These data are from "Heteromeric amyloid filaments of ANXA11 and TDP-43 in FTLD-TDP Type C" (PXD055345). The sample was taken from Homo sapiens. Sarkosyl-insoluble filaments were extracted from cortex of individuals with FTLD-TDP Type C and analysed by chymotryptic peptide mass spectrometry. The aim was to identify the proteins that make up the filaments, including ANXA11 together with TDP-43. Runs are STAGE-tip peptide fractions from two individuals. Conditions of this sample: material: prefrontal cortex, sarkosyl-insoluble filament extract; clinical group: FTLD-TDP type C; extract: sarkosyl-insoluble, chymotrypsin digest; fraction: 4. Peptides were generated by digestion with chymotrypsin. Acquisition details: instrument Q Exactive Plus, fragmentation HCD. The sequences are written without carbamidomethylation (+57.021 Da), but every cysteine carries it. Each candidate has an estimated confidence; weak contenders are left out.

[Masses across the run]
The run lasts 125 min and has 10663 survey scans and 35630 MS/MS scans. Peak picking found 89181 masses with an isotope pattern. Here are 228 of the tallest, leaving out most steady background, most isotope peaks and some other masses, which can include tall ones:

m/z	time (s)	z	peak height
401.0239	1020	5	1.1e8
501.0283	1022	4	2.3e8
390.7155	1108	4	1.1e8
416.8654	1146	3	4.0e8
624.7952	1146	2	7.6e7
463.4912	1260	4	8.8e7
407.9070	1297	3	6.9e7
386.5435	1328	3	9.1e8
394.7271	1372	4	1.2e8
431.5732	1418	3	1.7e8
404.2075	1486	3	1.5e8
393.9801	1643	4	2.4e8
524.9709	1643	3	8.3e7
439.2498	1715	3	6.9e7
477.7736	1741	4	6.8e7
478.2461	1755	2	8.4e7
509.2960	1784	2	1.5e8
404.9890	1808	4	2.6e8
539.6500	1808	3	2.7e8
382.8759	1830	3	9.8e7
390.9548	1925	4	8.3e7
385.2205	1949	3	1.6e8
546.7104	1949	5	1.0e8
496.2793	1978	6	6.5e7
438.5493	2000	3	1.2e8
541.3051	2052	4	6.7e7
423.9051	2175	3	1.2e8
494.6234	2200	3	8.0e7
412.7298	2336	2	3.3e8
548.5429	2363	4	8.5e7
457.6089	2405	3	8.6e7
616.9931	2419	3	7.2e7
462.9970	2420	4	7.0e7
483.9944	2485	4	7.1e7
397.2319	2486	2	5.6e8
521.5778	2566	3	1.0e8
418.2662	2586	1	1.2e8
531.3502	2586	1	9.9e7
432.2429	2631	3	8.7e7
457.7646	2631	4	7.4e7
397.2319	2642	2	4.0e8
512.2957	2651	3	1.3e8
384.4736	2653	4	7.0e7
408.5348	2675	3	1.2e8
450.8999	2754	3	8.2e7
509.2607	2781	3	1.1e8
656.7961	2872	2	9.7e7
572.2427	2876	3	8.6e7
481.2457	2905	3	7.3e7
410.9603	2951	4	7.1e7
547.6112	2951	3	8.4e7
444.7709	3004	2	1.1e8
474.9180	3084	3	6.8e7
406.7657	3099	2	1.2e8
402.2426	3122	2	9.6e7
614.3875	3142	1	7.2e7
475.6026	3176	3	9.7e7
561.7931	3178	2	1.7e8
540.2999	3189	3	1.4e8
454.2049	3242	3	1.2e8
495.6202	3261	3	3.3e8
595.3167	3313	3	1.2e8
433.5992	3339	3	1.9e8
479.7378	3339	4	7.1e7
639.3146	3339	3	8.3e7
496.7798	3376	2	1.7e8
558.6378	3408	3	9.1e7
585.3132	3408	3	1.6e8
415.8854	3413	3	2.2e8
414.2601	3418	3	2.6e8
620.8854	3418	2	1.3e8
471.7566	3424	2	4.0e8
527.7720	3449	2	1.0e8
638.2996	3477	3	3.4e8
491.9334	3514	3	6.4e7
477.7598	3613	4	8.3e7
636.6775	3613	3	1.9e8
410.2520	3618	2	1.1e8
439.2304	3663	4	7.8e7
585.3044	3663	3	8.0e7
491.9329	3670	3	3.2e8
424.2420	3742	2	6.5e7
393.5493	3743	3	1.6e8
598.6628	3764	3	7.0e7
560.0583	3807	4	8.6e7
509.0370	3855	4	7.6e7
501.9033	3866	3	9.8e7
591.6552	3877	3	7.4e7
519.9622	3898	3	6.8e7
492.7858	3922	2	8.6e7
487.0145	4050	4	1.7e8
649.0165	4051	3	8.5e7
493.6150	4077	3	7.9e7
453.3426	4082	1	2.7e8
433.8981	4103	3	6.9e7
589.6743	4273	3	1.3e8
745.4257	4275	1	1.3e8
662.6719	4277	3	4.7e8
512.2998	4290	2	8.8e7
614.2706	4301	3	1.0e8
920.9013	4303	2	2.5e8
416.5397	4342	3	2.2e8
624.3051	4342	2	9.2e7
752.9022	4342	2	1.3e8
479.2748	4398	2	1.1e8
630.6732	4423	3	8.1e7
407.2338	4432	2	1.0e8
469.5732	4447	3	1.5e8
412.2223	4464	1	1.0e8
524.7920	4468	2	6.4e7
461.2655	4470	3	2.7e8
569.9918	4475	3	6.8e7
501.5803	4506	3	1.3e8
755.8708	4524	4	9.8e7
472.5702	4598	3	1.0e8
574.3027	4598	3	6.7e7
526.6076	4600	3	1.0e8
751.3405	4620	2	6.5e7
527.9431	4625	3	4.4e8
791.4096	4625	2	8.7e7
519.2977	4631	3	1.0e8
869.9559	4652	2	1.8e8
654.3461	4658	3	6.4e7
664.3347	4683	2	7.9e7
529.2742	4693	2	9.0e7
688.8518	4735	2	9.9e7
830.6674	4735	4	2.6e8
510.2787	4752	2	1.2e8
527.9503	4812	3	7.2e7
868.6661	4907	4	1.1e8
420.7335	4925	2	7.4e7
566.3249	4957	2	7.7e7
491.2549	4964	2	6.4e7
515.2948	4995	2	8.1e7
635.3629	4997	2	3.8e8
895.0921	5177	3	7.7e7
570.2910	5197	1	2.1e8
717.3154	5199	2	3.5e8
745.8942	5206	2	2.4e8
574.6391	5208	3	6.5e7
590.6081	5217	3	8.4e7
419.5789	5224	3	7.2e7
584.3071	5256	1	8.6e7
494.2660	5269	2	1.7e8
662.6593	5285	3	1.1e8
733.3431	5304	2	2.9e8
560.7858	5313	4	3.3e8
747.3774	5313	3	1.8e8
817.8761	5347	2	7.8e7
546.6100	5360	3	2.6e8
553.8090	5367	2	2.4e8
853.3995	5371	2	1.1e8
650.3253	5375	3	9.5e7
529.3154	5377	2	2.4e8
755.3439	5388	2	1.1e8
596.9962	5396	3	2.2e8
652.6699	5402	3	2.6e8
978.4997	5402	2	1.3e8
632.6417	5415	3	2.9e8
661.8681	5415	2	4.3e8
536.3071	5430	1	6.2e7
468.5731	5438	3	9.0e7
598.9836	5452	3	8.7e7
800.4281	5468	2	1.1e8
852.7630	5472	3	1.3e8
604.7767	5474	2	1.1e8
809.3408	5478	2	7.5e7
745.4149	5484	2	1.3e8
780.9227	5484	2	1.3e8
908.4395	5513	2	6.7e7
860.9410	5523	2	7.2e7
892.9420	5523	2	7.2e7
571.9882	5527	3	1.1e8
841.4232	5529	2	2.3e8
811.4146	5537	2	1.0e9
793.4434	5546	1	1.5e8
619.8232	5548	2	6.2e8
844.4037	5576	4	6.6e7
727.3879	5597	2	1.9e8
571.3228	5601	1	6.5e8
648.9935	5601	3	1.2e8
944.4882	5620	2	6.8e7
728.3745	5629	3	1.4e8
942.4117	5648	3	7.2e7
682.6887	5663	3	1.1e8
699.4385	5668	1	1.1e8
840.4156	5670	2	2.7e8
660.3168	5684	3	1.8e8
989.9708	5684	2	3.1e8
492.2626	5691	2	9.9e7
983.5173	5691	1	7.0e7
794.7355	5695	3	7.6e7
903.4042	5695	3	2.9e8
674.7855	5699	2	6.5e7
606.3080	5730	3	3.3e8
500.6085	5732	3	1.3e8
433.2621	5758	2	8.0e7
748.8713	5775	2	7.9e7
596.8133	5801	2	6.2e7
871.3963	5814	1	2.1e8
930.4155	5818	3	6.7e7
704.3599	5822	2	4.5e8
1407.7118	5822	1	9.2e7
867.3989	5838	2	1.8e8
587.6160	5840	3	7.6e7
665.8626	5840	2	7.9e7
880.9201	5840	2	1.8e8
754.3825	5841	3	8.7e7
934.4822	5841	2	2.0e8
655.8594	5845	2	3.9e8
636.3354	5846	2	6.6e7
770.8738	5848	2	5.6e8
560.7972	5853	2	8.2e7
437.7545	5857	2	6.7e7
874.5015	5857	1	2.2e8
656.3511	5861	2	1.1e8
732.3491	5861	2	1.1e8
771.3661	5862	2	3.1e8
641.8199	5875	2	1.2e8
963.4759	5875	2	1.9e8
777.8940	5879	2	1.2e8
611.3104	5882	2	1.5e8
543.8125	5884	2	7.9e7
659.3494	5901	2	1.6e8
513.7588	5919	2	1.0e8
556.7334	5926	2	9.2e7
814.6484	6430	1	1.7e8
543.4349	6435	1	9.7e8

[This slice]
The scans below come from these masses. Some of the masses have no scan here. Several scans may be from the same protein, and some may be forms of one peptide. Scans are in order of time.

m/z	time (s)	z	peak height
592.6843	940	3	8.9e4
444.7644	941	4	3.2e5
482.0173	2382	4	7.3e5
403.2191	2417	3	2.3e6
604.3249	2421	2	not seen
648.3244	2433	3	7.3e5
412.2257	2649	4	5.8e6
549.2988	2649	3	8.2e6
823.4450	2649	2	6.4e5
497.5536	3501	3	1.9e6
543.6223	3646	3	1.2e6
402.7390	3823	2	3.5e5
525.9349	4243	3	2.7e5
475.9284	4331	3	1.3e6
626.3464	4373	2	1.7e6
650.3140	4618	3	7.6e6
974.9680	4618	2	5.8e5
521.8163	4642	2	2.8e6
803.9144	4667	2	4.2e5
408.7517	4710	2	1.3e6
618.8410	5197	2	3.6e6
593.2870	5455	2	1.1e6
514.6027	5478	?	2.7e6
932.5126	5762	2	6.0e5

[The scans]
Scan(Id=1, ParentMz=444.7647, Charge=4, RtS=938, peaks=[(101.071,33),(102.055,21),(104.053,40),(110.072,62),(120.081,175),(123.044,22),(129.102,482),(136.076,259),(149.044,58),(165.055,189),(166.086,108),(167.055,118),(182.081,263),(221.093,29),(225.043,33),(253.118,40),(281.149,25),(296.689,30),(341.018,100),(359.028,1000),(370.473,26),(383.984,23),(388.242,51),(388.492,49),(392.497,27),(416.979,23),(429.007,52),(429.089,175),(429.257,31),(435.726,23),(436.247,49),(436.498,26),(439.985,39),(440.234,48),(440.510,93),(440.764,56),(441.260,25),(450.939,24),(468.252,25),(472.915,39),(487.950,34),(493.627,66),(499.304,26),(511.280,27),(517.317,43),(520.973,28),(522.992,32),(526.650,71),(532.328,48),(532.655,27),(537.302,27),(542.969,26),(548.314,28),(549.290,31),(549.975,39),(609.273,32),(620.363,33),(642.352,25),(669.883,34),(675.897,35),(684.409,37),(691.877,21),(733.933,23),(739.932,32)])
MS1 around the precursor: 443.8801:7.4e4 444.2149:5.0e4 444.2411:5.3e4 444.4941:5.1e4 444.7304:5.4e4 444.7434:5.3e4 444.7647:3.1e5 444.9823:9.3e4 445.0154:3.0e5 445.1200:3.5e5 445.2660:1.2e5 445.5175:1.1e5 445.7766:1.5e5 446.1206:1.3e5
Assignments: [(182.081, "y(1) +Y"), (281.149, "y(2) +V"), (537.302, "y(4) +KQ"), (511.280, "y(8)^2"), (129.102, "b(2)^2 +KK"), (620.363, "b(10)^2"), (684.409, "b(11)^2 +K"), (499.304, "b(12)^3 +Q"), (532.328, "b(13)^3 +V"), (675.897, "b(11)-NH3^2"), (739.932, "b(12)-NH3^2"), (440.510, "precursor-NH3^4"), (101.071, "Imm-Q"), (102.055, "Imm-E"), (136.076, "Imm-Y"), (440.764, "precursor-NH3^4+i")]
Ranked matches:
1. KKIEKQLQKDKQVY: 0.85
2. something unlisted: 0.15
Protein: Guanine nucleotide-binding protein G(s) subunit alpha isoforms short (GNAS, P63092)

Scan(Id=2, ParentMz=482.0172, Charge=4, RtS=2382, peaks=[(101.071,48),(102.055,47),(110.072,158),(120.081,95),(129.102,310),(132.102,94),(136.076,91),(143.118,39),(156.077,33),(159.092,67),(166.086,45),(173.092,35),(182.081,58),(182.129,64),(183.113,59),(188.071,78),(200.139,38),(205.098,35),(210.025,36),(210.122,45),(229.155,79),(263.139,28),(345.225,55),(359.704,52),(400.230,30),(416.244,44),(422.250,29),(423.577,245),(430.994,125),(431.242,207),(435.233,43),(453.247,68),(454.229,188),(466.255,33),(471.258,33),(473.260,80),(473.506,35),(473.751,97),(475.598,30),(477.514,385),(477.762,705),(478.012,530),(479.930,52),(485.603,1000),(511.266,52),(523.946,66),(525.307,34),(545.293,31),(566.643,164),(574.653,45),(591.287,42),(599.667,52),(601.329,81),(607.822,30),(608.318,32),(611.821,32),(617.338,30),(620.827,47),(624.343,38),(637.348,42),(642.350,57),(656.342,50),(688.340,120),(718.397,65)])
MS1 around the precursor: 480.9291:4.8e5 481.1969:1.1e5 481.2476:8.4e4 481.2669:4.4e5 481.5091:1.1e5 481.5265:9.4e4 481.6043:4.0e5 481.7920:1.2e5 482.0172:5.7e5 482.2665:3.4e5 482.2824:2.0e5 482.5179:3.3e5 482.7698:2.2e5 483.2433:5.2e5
Assignments: [(205.098, "y(1) +W"), (591.287, "y(4) +TRE"), (688.340, "y(5) +P"), (485.603, "y(11)^3"), (523.946, "y(12)^3 +D"), (566.643, "y(13)^3 +K"), (599.667, "y(14)^3 +V"), (471.258, "b(4)"), (210.122, "b(2)-H2O"), (453.247, "b(4)-H2O"), (454.229, "b(4)-NH3"), (101.071, "a(1)"), (200.139, "a(2)"), (477.514, "precursor-H2O^4"), (477.762, "precursor-NH3^4"), (642.350, "precursor^3"), (102.055, "Imm-E"), (159.092, "Imm-W"), (478.012, "precursor-NH3^4+i")]
Ranked matches:
1. QVKDNRVRQLPTREW: 0.95
Protein: Schlafen family member 5 (SLFN5, Q08AF3)

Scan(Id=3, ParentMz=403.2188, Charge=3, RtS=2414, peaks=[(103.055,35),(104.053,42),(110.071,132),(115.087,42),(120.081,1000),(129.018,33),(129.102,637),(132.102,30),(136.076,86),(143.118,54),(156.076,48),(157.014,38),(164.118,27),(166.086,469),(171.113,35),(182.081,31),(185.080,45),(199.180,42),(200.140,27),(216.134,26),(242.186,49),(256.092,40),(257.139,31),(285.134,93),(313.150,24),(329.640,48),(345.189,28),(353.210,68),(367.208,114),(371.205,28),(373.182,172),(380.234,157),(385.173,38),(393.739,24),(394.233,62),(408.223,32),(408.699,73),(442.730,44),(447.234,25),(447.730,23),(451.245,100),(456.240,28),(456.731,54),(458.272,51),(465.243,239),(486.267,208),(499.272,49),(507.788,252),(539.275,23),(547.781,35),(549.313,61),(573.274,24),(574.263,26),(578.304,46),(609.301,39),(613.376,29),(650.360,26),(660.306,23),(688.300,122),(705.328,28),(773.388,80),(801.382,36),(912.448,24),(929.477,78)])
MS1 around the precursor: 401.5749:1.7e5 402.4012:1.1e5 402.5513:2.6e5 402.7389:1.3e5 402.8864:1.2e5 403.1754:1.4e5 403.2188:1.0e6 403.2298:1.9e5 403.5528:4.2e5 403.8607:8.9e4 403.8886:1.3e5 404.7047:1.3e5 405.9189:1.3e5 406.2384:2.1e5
Assignments: [(166.086, "y(1) +F"), (549.313, "y(4) +RNI"), (650.360, "y(5) +T"), (547.781, "y(9)^2"), (242.186, "b(2) +LK"), (408.223, "b(7)^2"), (929.477, "b(8) +N"), (465.243, "b(8)^2"), (539.275, "y(9)-NH3^2"), (912.448, "b(8)-NH3"), (456.240, "b(8)-H2O^2"), (456.731, "b(8)-NH3^2"), (345.189, "int STR"), (120.081, "Imm-F")]
Ranked matches:
1. LKDNSTRNIF: 0.99
Protein: Arf-GAP with dual PH domain-containing protein 1 (ADAP1, O75689)

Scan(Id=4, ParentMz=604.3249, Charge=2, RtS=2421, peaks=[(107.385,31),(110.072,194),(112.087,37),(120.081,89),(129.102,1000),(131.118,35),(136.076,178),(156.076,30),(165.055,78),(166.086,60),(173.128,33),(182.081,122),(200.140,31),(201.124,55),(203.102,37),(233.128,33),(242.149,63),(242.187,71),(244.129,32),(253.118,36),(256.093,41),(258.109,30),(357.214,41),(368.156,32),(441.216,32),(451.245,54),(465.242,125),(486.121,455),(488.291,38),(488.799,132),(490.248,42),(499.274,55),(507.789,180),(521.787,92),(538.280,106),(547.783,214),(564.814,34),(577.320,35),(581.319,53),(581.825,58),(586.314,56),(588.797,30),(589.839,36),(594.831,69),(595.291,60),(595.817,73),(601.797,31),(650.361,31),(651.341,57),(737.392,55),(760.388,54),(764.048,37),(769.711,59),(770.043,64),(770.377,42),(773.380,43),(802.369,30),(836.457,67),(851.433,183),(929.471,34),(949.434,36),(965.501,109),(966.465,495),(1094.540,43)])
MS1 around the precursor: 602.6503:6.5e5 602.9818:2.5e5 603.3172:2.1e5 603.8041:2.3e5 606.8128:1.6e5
Same neutral mass as scan 3, in a different charge state and at about the same time. Shared peaks include scan 3's b(2), b(8), b(8)^2, y(1), y(5) and y(9)^2.
Assignments: [(166.086, "y(1) +F"), (650.361, "y(5)"), (737.392, "y(6) +S"), (851.433, "y(7) +N"), (966.465, "y(8) +D"), (1094.540, "y(9) +K"), (547.783, "y(9)^2"), (242.187, "b(2) +LK"), (357.214, "b(3) +D"), (929.471, "b(8)"), (465.242, "b(8)^2"), (521.787, "b(9)^2 +I"), (949.434, "y(8)-NH3"), (595.817, "precursor-NH3^2"), (112.087, "Imm-R-NH3"), (120.081, "Imm-F")]
Ranked matches:
1. LKDNSTRNIF: 0.99
Protein: Arf-GAP with dual PH domain-containing protein 1 (ADAP1, O75689)

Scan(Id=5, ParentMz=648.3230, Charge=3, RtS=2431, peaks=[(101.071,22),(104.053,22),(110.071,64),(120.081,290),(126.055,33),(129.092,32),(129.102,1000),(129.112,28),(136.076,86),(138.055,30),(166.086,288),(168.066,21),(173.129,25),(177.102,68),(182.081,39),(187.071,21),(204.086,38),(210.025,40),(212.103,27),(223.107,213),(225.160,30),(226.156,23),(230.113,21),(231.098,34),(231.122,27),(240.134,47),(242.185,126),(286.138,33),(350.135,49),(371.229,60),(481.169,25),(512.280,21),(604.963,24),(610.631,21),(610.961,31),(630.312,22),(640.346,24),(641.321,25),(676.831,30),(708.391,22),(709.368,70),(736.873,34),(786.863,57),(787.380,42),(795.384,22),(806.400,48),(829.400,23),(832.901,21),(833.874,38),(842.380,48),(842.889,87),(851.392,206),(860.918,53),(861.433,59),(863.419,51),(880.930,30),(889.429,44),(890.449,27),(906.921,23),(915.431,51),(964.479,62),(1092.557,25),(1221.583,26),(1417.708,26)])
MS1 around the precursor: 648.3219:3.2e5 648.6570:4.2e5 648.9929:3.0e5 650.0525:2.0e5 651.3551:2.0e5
Assignments: [(166.086, "y(1) +F"), (223.107, "y(2) +G"), (806.400, "y(7)"), (863.419, "y(8) +G"), (964.479, "y(9) +T"), (1092.557, "y(10) +K"), (1221.583, "y(11) +E"), (676.831, "y(12)^2 +M"), (786.863, "y(14)^2 +GY"), (915.431, "y(16)^2 +KE"), (242.185, "b(2) +LK"), (371.229, "b(3) +E"), (851.392, "b(7)"), (860.918, "b(15)^2"), (889.429, "b(16)^2 +G"), (842.380, "y(15)-H2O^2"), (842.889, "y(15)-NH3^2"), (906.921, "y(16)-NH3^2"), (225.160, "b(2)-NH3"), (736.873, "b(13)-H2O^2"), (880.930, "b(16)-NH3^2"), (187.071, "int EG"), (212.103, "int QT-H2O"), (226.156, "int PK"), (230.113, "int QT"), (231.098, "int TE"), (350.135, "int EGY"), (641.321, "int PKQTEG"), (101.071, "Imm-Q"), (104.053, "Imm-M"), (120.081, "Imm-F"), (136.076, "Imm-Y")]
Ranked matches:
1. LKEGYMEKTGPKQTEGF: 0.99
Protein: Arf-GAP with dual PH domain-containing protein 1 (ADAP1, O75689)

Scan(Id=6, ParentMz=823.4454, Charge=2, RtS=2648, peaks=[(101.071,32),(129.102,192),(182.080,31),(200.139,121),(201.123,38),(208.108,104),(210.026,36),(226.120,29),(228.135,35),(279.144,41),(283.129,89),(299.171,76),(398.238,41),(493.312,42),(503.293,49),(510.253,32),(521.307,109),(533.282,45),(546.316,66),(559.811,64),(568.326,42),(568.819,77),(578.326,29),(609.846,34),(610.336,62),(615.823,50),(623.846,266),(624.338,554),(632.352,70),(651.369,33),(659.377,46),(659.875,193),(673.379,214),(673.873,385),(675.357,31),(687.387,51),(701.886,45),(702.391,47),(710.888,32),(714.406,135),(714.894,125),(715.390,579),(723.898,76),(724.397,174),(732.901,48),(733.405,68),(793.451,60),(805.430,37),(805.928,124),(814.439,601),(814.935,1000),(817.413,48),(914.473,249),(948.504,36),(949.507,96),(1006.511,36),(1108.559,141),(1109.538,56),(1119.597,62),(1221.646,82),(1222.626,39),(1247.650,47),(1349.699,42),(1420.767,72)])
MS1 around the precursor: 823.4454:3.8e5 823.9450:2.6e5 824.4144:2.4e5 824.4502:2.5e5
Assignments: [(182.080, "y(1) +Y"), (283.129, "y(2) +T"), (510.253, "y(4) +QV"), (817.413, "y(7) +HGL"), (914.473, "y(8) +P"), (1108.559, "y(10) +GH"), (1221.646, "y(11) +I"), (675.357, "y(12)^2 +K"), (1420.767, "y(13) +A"), (710.888, "y(13)^2"), (226.120, "b(2) +QP"), (568.819, "b(11)^2"), (732.901, "b(14)^2 +QVT"), (701.886, "y(13)-H2O^2"), (208.108, "b(2)-H2O"), (279.144, "b(3)-H2O"), (521.307, "b(5)-NH3"), (578.326, "b(6)-NH3"), (714.406, "b(7)-H2O"), (715.390, "b(7)-NH3"), (948.504, "b(9)-H2O"), (949.507, "b(9)-NH3"), (1006.511, "b(10)-NH3"), (1119.597, "b(11)-NH3"), (559.811, "b(11)-H2O^2"), (1247.650, "b(12)-NH3"), (623.846, "b(12)-H2O^2"), (624.338, "b(12)-NH3^2"), (673.379, "b(13)-H2O^2"), (673.873, "b(13)-NH3^2"), (723.898, "b(14)-H2O^2"), (724.397, "b(14)-NH3^2"), (101.071, "a(1)"), (814.439, "precursor-H2O^2"), (814.935, "precursor-NH3^2"), (200.139, "int AK"), (201.123, "int VT"), (228.135, "int QV"), (299.171, "int GLQ"), (398.238, "int GLQV"), (533.282, "int PHGLQ"), (632.352, "int PHGLQV"), (702.391, "y(13)-H2O^2+i"), (733.405, "b(14)^2+i")]
Ranked matches:
1. QPAKIGHPHGLQVTY: 0.99
Protein: Arf-GAP with dual PH domain-containing protein 1 (ADAP1, O75689)

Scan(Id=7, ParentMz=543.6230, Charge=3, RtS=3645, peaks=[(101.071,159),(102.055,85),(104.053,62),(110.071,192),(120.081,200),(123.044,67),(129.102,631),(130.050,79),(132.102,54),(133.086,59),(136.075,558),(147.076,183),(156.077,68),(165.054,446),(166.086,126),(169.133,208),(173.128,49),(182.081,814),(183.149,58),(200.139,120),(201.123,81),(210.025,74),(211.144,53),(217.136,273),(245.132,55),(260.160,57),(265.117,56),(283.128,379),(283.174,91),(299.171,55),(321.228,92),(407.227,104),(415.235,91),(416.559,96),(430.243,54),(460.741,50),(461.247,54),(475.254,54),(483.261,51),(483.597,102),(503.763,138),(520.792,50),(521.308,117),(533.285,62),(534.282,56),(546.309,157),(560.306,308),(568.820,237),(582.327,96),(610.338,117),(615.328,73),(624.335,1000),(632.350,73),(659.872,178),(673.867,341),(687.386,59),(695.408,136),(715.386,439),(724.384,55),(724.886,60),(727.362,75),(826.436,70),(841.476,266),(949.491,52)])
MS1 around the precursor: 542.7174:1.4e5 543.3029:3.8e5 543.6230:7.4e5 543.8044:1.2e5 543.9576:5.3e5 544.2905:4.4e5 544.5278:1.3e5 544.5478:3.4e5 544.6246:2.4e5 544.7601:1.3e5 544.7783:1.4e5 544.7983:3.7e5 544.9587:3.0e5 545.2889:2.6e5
Compared with scan 6, the neutral mass is about 17.03 Da lighter. Shared peaks include that scan's y(1) and y(2). Shifted by that mass, divided by the ion's charge: that scan's b(11)^2 to 560.306, b(14)^2 to 724.384.
Assignments: [(182.081, "y(1) +Y"), (283.128, "y(2) +T"), (521.308, "b(5)"), (715.386, "b(7) +GH"), (949.491, "b(9) +PH"), (475.254, "b(9)^2"), (503.763, "b(10)^2 +G"), (560.306, "b(11)^2 +L"), (624.335, "b(12)^2 +Q"), (673.867, "b(13)^2 +V"), (724.384, "b(14)^2 +T"), (265.117, "y(2)-H2O"), (615.328, "b(12)-H2O^2"), (173.128, "int VT-CO"), (200.139, "int AK"), (201.123, "int VT"), (299.171, "int GLQ"), (533.285, "int PHGLQ"), (632.350, "int PHGLQV"), (101.071, "Imm-Q"), (110.071, "Imm-H"), (136.075, "Imm-Y"), (724.886, "b(14)^2+i")]
Ranked matches:
1. [Gln->pyro-Glu]-QPAKIGHPHGLQVTY: 0.99
Protein: Arf-GAP with dual PH domain-containing protein 1 (ADAP1, O75689)

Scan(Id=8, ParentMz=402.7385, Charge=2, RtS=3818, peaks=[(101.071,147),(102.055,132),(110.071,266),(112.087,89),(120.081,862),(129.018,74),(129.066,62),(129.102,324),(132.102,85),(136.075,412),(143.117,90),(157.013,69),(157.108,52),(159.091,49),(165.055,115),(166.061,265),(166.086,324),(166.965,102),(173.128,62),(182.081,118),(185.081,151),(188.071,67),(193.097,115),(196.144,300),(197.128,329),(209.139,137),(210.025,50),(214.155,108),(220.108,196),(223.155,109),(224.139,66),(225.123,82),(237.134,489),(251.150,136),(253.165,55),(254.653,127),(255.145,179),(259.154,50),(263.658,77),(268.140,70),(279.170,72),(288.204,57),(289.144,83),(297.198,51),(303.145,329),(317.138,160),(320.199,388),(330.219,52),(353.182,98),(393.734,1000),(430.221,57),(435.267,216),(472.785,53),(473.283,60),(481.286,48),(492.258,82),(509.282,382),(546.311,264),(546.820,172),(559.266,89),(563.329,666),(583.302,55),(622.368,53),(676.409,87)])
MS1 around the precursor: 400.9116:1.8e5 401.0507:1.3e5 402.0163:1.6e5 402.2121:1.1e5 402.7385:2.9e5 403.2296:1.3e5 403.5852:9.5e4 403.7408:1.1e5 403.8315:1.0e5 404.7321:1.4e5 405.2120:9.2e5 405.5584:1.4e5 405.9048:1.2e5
Assignments: -
Ranked matches: none found

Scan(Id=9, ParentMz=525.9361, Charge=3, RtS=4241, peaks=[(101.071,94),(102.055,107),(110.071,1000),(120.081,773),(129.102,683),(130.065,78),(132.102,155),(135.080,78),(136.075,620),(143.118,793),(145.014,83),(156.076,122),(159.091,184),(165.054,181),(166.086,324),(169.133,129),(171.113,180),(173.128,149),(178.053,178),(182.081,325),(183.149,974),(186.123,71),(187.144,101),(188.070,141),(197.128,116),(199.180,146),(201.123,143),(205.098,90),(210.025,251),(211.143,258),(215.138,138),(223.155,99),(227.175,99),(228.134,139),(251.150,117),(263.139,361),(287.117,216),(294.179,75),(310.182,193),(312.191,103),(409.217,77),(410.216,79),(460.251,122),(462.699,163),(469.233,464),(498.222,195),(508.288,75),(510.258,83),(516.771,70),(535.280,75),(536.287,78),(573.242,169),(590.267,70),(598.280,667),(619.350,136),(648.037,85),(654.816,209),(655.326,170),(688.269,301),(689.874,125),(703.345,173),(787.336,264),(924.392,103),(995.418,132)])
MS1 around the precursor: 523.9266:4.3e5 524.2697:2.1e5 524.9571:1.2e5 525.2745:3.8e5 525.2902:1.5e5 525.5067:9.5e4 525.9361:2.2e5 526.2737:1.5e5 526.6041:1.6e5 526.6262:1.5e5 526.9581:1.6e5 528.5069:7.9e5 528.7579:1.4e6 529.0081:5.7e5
Assignments: [(287.117, "y(2) +HM"), (573.242, "y(5) +GQT"), (688.269, "y(6) +D"), (787.336, "y(7) +V"), (924.392, "y(8) +H"), (462.699, "y(8)^2"), (995.418, "y(9) +A"), (498.222, "y(9)^2"), (598.280, "y(11)^2 +TV"), (654.816, "y(12)^2 +I"), (703.345, "y(13)^2 +P"), (469.233, "y(13)^3"), (171.113, "b(2) +GL"), (143.118, "a(2)"), (294.179, "int PIT-H2O"), (312.191, "int PIT"), (409.217, "int TVAH"), (619.350, "int PITVAH"), (101.071, "Imm-Q"), (110.071, "Imm-H")]
Ranked matches:
1. GLPITVAHVDGQTHM: 0.99
Protein: Glutathione S-transferase kappa 1 (GSTK1, Q9Y2Q3)

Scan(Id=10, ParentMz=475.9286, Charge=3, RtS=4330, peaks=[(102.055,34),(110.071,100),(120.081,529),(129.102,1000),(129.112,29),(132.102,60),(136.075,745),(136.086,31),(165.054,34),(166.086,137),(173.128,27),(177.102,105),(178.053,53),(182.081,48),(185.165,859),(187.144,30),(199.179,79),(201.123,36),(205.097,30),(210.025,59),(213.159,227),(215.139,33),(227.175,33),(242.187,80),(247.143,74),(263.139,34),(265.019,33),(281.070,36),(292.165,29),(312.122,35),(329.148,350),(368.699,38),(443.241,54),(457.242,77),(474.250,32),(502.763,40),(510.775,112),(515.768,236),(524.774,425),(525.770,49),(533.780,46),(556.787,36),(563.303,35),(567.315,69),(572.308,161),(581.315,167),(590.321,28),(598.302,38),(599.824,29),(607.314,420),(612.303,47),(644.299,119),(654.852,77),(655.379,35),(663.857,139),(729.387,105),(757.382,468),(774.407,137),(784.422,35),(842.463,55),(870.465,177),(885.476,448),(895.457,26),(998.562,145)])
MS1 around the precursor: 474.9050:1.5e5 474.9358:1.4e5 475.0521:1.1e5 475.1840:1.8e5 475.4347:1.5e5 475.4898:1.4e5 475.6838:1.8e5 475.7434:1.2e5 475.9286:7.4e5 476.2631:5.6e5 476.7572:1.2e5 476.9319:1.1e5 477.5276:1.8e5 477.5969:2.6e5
Assignments: [(166.086, "y(1) +F"), (329.148, "y(2) +Y"), (457.242, "y(3) +K"), (556.787, "y(9)^2"), (607.314, "y(10)^2 +T"), (663.857, "y(11)^2 +L"), (213.159, "b(2) +VL"), (598.302, "y(10)-H2O^2"), (654.852, "y(11)-H2O^2"), (185.165, "a(2)"), (187.144, "int LT-CO"), (215.139, "int LT"), (242.187, "int LK"), (292.165, "int KY"), (102.055, "Imm-E"), (120.081, "Imm-F"), (129.112, "Imm-R"), (136.075, "Imm-Y")]
Ranked matches:
1. VLTEREGALKYF: 0.98
Protein: Arf-GAP with dual PH domain-containing protein 1 (ADAP1, O75689)

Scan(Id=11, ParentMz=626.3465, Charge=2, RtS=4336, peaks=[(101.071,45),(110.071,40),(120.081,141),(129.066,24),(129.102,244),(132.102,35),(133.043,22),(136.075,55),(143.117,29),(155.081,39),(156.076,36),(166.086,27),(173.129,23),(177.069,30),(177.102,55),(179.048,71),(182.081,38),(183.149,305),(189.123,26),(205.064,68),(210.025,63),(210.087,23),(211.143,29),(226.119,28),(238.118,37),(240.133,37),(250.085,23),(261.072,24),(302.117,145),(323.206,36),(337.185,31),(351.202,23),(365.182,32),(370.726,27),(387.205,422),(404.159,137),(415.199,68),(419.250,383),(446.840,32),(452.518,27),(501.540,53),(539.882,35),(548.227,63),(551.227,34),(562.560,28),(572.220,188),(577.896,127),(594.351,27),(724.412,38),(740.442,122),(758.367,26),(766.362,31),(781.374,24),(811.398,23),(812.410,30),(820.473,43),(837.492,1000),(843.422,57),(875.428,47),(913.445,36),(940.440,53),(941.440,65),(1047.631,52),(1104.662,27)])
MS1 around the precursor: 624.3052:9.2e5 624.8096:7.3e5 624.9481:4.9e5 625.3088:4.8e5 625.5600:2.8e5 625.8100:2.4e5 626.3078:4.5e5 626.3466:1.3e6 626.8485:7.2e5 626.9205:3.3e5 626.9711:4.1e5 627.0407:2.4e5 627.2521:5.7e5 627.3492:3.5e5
Assignments: [(132.102, "y(1) +L"), (740.442, "y(7)"), (370.726, "y(7)^2"), (837.492, "y(8) +P"), (419.250, "y(8)^2"), (1047.631, "y(10) +PI"), (205.064, "b(2) +M[Oxidation]G"), (302.117, "b(3) +P"), (415.199, "b(4) +I"), (820.473, "y(8)-NH3"), (238.118, "b(3)-CH4SO"), (351.202, "b(4)-CH4SO"), (177.069, "a(2)"), (387.205, "a(4)"), (594.351, "precursor-CH4SO^2")]
Ranked matches:
1. M[Oxidation]GPIPPAVNARL: 0.99
Protein: Glutathione S-transferase kappa 1 (GSTK1, Q9Y2Q3)

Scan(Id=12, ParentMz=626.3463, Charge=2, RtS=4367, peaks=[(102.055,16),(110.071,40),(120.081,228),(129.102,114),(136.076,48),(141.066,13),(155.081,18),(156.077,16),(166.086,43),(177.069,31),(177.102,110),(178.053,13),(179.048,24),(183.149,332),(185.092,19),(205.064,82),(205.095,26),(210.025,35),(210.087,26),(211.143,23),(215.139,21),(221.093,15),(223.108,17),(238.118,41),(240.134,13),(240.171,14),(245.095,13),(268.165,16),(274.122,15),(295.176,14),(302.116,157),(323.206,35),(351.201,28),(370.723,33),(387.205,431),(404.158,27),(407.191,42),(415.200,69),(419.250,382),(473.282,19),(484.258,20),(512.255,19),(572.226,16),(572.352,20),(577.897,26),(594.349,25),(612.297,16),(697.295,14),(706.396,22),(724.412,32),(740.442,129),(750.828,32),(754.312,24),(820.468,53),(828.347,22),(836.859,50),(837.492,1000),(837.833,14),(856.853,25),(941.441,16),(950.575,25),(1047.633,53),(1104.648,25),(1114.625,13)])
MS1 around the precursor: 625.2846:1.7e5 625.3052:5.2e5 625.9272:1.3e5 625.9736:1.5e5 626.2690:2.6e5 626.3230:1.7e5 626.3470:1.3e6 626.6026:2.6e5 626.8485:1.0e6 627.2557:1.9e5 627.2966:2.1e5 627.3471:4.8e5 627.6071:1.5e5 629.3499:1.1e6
The same precursor as scan 11. The peaks in common include that scan's b(2), b(3), b(4), y(7), y(7)^2, y(8), y(8)^2 and y(10).
Assignments: [(473.282, "y(4)"), (572.352, "y(5) +V"), (740.442, "y(7) +PA"), (370.723, "y(7)^2"), (837.492, "y(8) +P"), (419.250, "y(8)^2"), (950.575, "y(9) +I"), (1047.633, "y(10) +P"), (1104.648, "y(11) +G"), (205.064, "b(2) +M[Oxidation]G"), (302.116, "b(3) +P"), (415.200, "b(4) +I"), (512.255, "b(5) +P"), (820.468, "y(8)-NH3"), (141.066, "b(2)-CH4SO"), (238.118, "b(3)-CH4SO"), (351.201, "b(4)-CH4SO"), (177.069, "a(2)"), (274.122, "a(3)"), (387.205, "a(4)"), (484.258, "a(5)"), (594.349, "precursor-CH4SO^2"), (155.081, "int GP"), (183.149, "int PI-CO"), (211.143, "int PI"), (268.165, "int GPI")]
Ranked matches:
1. M[Oxidation]GPIPPAVNARL: 0.99
Protein: Glutathione S-transferase kappa 1 (GSTK1, Q9Y2Q3)

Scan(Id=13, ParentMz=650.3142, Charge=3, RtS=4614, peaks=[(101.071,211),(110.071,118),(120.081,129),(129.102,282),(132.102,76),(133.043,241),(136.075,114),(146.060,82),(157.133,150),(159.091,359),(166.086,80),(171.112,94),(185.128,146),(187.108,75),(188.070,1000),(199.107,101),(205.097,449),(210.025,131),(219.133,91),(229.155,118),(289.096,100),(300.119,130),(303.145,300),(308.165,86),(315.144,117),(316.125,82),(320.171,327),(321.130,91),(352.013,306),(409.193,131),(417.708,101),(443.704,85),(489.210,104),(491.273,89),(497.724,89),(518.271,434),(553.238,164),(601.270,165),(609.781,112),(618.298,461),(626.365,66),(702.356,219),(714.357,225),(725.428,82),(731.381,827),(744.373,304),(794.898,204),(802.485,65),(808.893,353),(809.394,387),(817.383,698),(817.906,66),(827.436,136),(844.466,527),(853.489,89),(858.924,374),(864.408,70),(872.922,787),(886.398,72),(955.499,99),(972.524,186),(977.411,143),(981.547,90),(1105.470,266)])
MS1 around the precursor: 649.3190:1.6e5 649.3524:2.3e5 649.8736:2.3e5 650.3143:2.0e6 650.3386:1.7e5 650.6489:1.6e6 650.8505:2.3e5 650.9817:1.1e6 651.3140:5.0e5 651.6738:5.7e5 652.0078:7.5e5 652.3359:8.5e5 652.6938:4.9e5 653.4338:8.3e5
Assignments: [(205.097, "y(1) +W"), (618.298, "y(4) +REQ"), (731.381, "y(5) +L"), (844.466, "y(6) +L"), (972.524, "y(7) +Q"), (320.171, "b(2) +YR"), (518.271, "b(4) +PT"), (308.165, "b(5)^2 +P"), (702.356, "b(6) +S"), (817.383, "b(7) +D"), (409.193, "b(7)^2"), (977.411, "b(8) +C"), (489.210, "b(8)^2"), (1105.470, "b(9) +Q"), (553.238, "b(9)^2"), (609.781, "b(10)^2 +L"), (744.373, "b(12)^2 +LR"), (808.893, "b(13)^2 +E"), (872.922, "b(14)^2 +Q"), (315.144, "y(2)-H2O"), (316.125, "y(2)-NH3"), (601.270, "y(4)-NH3"), (714.357, "y(5)-NH3"), (827.436, "y(6)-NH3"), (955.499, "y(7)-NH3"), (303.145, "b(2)-NH3"), (864.408, "b(14)-NH3^2"), (171.112, "int PT-CO"), (199.107, "int PT"), (289.096, "int CQ"), (300.119, "int PSD"), (101.071, "Imm-Q"), (133.043, "Imm-C(cam)"), (136.075, "Imm-Y"), (159.091, "Imm-W"), (809.394, "b(13)^2+i")]
Ranked matches:
1. YRPTPSDCQLLREQW: 0.99
Protein: Arf-GAP with dual PH domain-containing protein 1 (ADAP1, O75689)

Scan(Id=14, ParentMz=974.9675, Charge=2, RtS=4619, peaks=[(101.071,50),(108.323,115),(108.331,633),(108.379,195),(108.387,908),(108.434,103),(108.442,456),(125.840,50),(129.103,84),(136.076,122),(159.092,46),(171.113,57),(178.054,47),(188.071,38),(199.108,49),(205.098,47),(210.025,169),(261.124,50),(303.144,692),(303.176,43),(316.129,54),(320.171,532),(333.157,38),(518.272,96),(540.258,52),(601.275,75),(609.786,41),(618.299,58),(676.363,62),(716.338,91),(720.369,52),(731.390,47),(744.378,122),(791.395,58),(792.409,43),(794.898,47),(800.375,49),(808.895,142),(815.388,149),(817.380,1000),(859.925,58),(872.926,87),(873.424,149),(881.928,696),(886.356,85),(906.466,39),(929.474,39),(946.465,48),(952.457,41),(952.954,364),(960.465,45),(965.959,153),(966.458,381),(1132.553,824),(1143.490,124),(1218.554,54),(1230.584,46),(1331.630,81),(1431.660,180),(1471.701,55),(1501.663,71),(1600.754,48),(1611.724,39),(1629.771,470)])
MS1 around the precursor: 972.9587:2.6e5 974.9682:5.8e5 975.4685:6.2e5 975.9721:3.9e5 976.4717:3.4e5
The same neutral mass as scan 13, at another charge and at about the same time. Recurring here: that scan's b(7), b(10)^2, b(12)^2, b(13)^2, b(14)^2, y(1), y(4) and y(5).
Assignments: [(205.098, "y(1) +W"), (333.157, "y(2) +Q"), (618.299, "y(4) +RE"), (731.390, "y(5) +L"), (1132.553, "y(8) +CQL"), (1431.660, "y(11) +PSD"), (716.338, "y(11)^2"), (1629.771, "y(13) +PT"), (815.388, "y(13)^2"), (320.171, "b(2) +YR"), (518.272, "b(4) +PT"), (817.380, "b(7) +PSD"), (1218.554, "b(10) +CQL"), (609.786, "b(10)^2"), (1331.630, "b(11) +L"), (744.378, "b(12)^2 +R"), (808.895, "b(13)^2 +E"), (872.926, "b(14)^2 +Q"), (316.129, "y(2)-NH3"), (601.275, "y(4)-NH3"), (303.144, "b(2)-NH3"), (800.375, "b(13)-NH3^2"), (965.959, "precursor-H2O^2"), (966.458, "precursor-NH3^2"), (171.113, "int PT-CO"), (199.108, "int PT"), (101.071, "Imm-Q"), (136.076, "Imm-Y"), (159.092, "Imm-W"), (873.424, "b(14)^2+i")]
Ranked matches:
1. YRPTPSDCQLLREQW: 0.99
Protein: Arf-GAP with dual PH domain-containing protein 1 (ADAP1, O75689)

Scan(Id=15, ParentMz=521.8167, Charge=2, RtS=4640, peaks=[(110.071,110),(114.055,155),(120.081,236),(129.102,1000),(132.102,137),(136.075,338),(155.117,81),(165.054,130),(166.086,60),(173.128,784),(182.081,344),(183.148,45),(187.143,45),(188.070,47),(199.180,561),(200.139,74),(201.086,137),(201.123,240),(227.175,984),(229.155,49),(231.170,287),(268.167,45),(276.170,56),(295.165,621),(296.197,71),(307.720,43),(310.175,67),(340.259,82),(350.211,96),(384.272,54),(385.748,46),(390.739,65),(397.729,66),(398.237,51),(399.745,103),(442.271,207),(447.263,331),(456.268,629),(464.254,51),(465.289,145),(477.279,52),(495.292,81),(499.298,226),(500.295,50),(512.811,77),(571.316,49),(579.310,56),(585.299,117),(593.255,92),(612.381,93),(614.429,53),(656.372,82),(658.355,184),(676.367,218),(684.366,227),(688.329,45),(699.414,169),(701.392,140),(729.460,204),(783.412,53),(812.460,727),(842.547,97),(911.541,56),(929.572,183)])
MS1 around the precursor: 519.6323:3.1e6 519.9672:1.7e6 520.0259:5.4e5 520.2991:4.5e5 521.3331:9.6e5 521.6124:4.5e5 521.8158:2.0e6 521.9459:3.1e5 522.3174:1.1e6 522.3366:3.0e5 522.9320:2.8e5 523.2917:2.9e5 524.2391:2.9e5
Assignments: [(132.102, "y(1) +L"), (231.170, "y(2) +V"), (614.429, "y(5) +RVK"), (307.720, "y(5)^2"), (729.460, "y(6) +D"), (842.547, "y(7) +L"), (929.572, "y(8) +S"), (465.289, "y(8)^2"), (114.055, "b(1) +[Acetyl]-A"), (201.086, "b(2) +S"), (585.299, "b(5) +LDR"), (684.366, "b(6) +V"), (812.460, "b(7) +K"), (456.268, "b(8)^2 +V"), (397.729, "b(7)-H2O^2"), (447.263, "b(8)-H2O^2"), (656.372, "a(6)"), (512.811, "precursor-H2O^2"), (384.272, "int RVK"), (499.298, "int DRVK")]
Ranked matches:
1. [Acetyl]-ASLDRVKVL: 0.99
Protein: Rab-like protein 3 (RABL3, Q5HYI8)

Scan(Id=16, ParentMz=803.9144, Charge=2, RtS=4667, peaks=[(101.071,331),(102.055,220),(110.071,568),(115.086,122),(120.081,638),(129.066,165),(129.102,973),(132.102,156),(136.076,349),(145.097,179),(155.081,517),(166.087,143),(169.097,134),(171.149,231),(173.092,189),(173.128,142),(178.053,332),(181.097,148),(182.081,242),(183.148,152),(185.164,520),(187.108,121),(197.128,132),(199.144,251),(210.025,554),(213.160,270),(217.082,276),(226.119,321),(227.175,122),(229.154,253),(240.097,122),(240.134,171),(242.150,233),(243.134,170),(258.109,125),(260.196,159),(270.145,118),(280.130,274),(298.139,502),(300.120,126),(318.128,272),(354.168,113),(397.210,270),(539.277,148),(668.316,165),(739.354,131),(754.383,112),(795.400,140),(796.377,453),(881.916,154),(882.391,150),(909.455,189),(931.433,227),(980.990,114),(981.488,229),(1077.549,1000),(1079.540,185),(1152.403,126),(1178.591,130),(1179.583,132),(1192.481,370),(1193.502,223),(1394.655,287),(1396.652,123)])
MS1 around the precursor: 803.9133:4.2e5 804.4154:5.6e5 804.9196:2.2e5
Assignments: [(182.081, "y(1) +Y"), (668.316, "y(5)"), (739.354, "y(6) +A"), (796.377, "y(7) +G"), (909.455, "y(8) +L"), (1077.549, "y(10) +PA"), (539.277, "y(10)^2"), (1178.591, "y(11) +T"), (1394.655, "y(13) +SE"), (213.160, "b(2) +LV"), (185.164, "a(2)"), (795.400, "precursor-NH3^2"), (242.150, "int ALG"), (270.145, "int TPA"), (300.120, "int SET-H2O"), (318.128, "int SET"), (102.055, "Imm-E"), (136.076, "Imm-Y")]
Ranked matches:
1. LVSETPALGAGCRLY: 0.99
Protein: C2 domain-containing protein 2 (C2CD2, Q9Y426)

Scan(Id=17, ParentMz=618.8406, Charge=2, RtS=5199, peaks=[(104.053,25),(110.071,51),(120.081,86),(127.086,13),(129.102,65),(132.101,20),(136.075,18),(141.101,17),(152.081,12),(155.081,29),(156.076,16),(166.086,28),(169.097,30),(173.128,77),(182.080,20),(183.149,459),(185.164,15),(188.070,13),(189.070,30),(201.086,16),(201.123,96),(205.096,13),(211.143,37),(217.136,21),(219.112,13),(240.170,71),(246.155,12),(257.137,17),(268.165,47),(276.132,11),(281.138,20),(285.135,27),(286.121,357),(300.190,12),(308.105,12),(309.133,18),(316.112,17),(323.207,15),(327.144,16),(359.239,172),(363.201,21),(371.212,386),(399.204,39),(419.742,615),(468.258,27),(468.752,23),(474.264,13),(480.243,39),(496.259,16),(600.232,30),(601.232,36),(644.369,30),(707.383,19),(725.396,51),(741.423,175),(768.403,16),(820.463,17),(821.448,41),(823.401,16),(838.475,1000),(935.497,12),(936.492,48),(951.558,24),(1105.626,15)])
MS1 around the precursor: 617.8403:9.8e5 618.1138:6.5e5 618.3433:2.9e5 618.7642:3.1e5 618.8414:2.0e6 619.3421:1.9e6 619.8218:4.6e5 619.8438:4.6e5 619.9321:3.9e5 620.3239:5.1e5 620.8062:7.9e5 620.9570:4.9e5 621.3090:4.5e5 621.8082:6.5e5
Assignments: [(132.101, "y(1) +L"), (359.239, "y(3) +AR"), (474.264, "y(4) +N[Deamidated]"), (644.369, "y(6) +AV"), (741.423, "y(7) +P"), (371.212, "y(7)^2"), (838.475, "y(8) +P"), (419.742, "y(8)^2"), (951.558, "y(9) +I"), (1105.626, "y(11) +GP"), (189.070, "b(2) +MG"), (286.121, "b(3) +P"), (399.204, "b(4) +I"), (496.259, "b(5) +P"), (821.448, "y(8)-NH3"), (127.086, "int GP-CO"), (141.101, "int PA-CO"), (155.081, "int GP"), (169.097, "int PA"), (183.149, "int PI-CO"), (211.143, "int PI"), (268.165, "int GPI"), (480.243, "int PPAVN[Deamidated]"), (104.053, "Imm-M")]
Ranked matches:
1. MGPIPPAVN[Deamidated]ARL: 0.99
Protein: Glutathione S-transferase kappa 1 (GSTK1, Q9Y2Q3)

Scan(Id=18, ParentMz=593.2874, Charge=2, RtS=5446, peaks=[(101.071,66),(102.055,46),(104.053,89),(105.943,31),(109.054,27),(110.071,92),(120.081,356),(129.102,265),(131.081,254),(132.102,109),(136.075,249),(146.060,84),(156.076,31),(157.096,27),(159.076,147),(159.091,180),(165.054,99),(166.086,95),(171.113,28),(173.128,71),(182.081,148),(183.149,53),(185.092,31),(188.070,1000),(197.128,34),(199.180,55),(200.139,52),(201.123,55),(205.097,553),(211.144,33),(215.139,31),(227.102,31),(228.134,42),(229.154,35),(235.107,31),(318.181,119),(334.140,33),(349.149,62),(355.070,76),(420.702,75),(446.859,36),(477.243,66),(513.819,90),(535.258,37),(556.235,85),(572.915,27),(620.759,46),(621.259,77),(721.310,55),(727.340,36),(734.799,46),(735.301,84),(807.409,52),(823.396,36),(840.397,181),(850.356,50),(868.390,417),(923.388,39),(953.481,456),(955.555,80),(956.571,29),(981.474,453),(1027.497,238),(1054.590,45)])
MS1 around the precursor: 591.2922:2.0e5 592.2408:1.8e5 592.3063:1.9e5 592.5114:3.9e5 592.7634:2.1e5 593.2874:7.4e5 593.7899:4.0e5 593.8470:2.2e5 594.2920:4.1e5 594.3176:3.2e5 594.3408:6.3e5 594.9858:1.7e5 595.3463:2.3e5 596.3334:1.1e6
Assignments: [(205.097, "y(1) +W"), (318.181, "y(2) +L"), (807.409, "y(6)"), (1027.497, "y(8) +GY"), (159.076, "b(2) +SA"), (535.258, "b(5) +GYR"), (868.390, "b(8) +EGF"), (981.474, "b(9) +L"), (131.081, "a(2)"), (840.397, "a(8)"), (953.481, "a(9)"), (334.140, "int EGF"), (102.055, "Imm-E"), (120.081, "Imm-F"), (136.075, "Imm-Y"), (159.091, "Imm-W")]
Ranked matches:
1. SAGYREGFLW: 0.99
Protein: Arf-GAP with dual PH domain-containing protein 1 (ADAP1, O75689)

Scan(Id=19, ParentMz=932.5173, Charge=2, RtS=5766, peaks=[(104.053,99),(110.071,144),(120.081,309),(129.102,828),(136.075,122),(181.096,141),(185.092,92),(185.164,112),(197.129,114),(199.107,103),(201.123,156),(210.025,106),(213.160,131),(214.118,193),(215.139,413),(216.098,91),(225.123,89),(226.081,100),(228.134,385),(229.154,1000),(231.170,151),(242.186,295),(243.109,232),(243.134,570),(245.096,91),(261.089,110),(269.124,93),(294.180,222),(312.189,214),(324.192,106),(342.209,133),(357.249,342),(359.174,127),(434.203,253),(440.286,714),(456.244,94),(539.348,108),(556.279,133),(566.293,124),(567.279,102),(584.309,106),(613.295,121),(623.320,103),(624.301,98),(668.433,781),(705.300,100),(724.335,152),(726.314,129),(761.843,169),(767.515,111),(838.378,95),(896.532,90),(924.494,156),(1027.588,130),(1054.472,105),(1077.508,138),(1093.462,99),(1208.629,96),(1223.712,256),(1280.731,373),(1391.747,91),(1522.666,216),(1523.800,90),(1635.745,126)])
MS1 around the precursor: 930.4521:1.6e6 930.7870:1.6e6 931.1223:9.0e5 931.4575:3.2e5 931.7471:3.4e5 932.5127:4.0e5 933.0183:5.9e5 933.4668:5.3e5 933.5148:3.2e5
Assignments: [(229.154, "y(2) +PL"), (357.249, "y(3) +K"), (668.433, "y(6) +PTL"), (767.515, "y(7) +V"), (896.532, "y(8) +E"), (1027.588, "y(9) +M"), (1223.712, "y(11) +PV"), (1280.731, "y(12) +G"), (243.134, "b(2) +EL"), (342.209, "b(3) +V"), (456.244, "b(4) +N"), (584.309, "b(5) +Q"), (1391.747, "y(13)-NH3"), (225.123, "b(2)-H2O"), (324.192, "b(3)-H2O"), (566.293, "b(5)-H2O"), (567.279, "b(5)-NH3"), (623.320, "b(6)-H2O"), (624.301, "b(6)-NH3"), (215.139, "a(2)"), (181.096, "int PT-H2O"), (185.164, "int LV-CO"), (197.129, "int PV"), (199.107, "int PT"), (213.160, "int LV"), (214.118, "int VN"), (242.186, "int LK"), (243.109, "int NQ"), (261.089, "int ME"), (294.180, "int PTL-H2O"), (312.189, "int PTL"), (440.286, "int PTLK"), (556.279, "int PVMEV"), (104.053, "Imm-M")]
Ranked matches:
1. ELVNQGPVMEVPTLKPL: 0.99
Protein: Calcium/calmodulin-dependent protein kinase kinase 2 (CAMKK2, Q96RR4)

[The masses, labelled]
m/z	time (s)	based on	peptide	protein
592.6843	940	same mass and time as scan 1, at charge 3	KKIEKQLQKDKQVY	GNAS
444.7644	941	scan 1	KKIEKQLQKDKQVY	GNAS
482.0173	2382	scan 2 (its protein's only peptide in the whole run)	QVKDNRVRQLPTREW	SLFN5 (rests on one peptide)
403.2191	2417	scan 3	LKDNSTRNIF	ADAP1
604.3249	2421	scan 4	LKDNSTRNIF	ADAP1
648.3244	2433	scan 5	LKEGYMEKTGPKQTEGF	ADAP1
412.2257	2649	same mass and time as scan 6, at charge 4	QPAKIGHPHGLQVTY	ADAP1
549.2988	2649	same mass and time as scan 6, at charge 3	QPAKIGHPHGLQVTY	ADAP1
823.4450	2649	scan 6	QPAKIGHPHGLQVTY	ADAP1
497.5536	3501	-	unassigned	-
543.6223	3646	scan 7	[Gln->pyro-Glu]-QPAKIGHPHGLQVTY	ADAP1
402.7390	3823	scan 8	unassigned	-
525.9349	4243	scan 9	GLPITVAHVDGQTHM	GSTK1
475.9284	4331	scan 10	VLTEREGALKYF	ADAP1
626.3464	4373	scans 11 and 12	M[Oxidation]GPIPPAVNARL	GSTK1
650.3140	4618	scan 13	YRPTPSDCQLLREQW	ADAP1
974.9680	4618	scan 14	YRPTPSDCQLLREQW	ADAP1
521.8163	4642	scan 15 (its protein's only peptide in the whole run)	[Acetyl]-ASLDRVKVL	RABL3 (rests on one peptide)
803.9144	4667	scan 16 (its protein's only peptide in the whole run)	LVSETPALGAGCRLY	C2CD2 (rests on one peptide)
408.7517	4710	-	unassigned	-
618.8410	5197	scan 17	MGPIPPAVN[Deamidated]ARL	GSTK1
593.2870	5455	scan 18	SAGYREGFLW	ADAP1
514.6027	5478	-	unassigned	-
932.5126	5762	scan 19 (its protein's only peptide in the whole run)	ELVNQGPVMEVPTLKPL	CAMKK2 (rests on one peptide)

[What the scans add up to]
- Scans 3, 4, 5, 6, 7, 10, 13, 14 and 18: 6 peptides of Arf-GAP with dual PH domain-containing protein 1 (ADAP1, O75689). These scans cover residues 94-108, 128-137, 152-163, 185-209 and 254-270 of its 374 residues.
- Scans 9, 11, 12 and 17: 2 peptides of Glutathione S-transferase kappa 1 (GSTK1, Q9Y2Q3). These scans cover residues 182-196 and 215-226 of its 226 residues.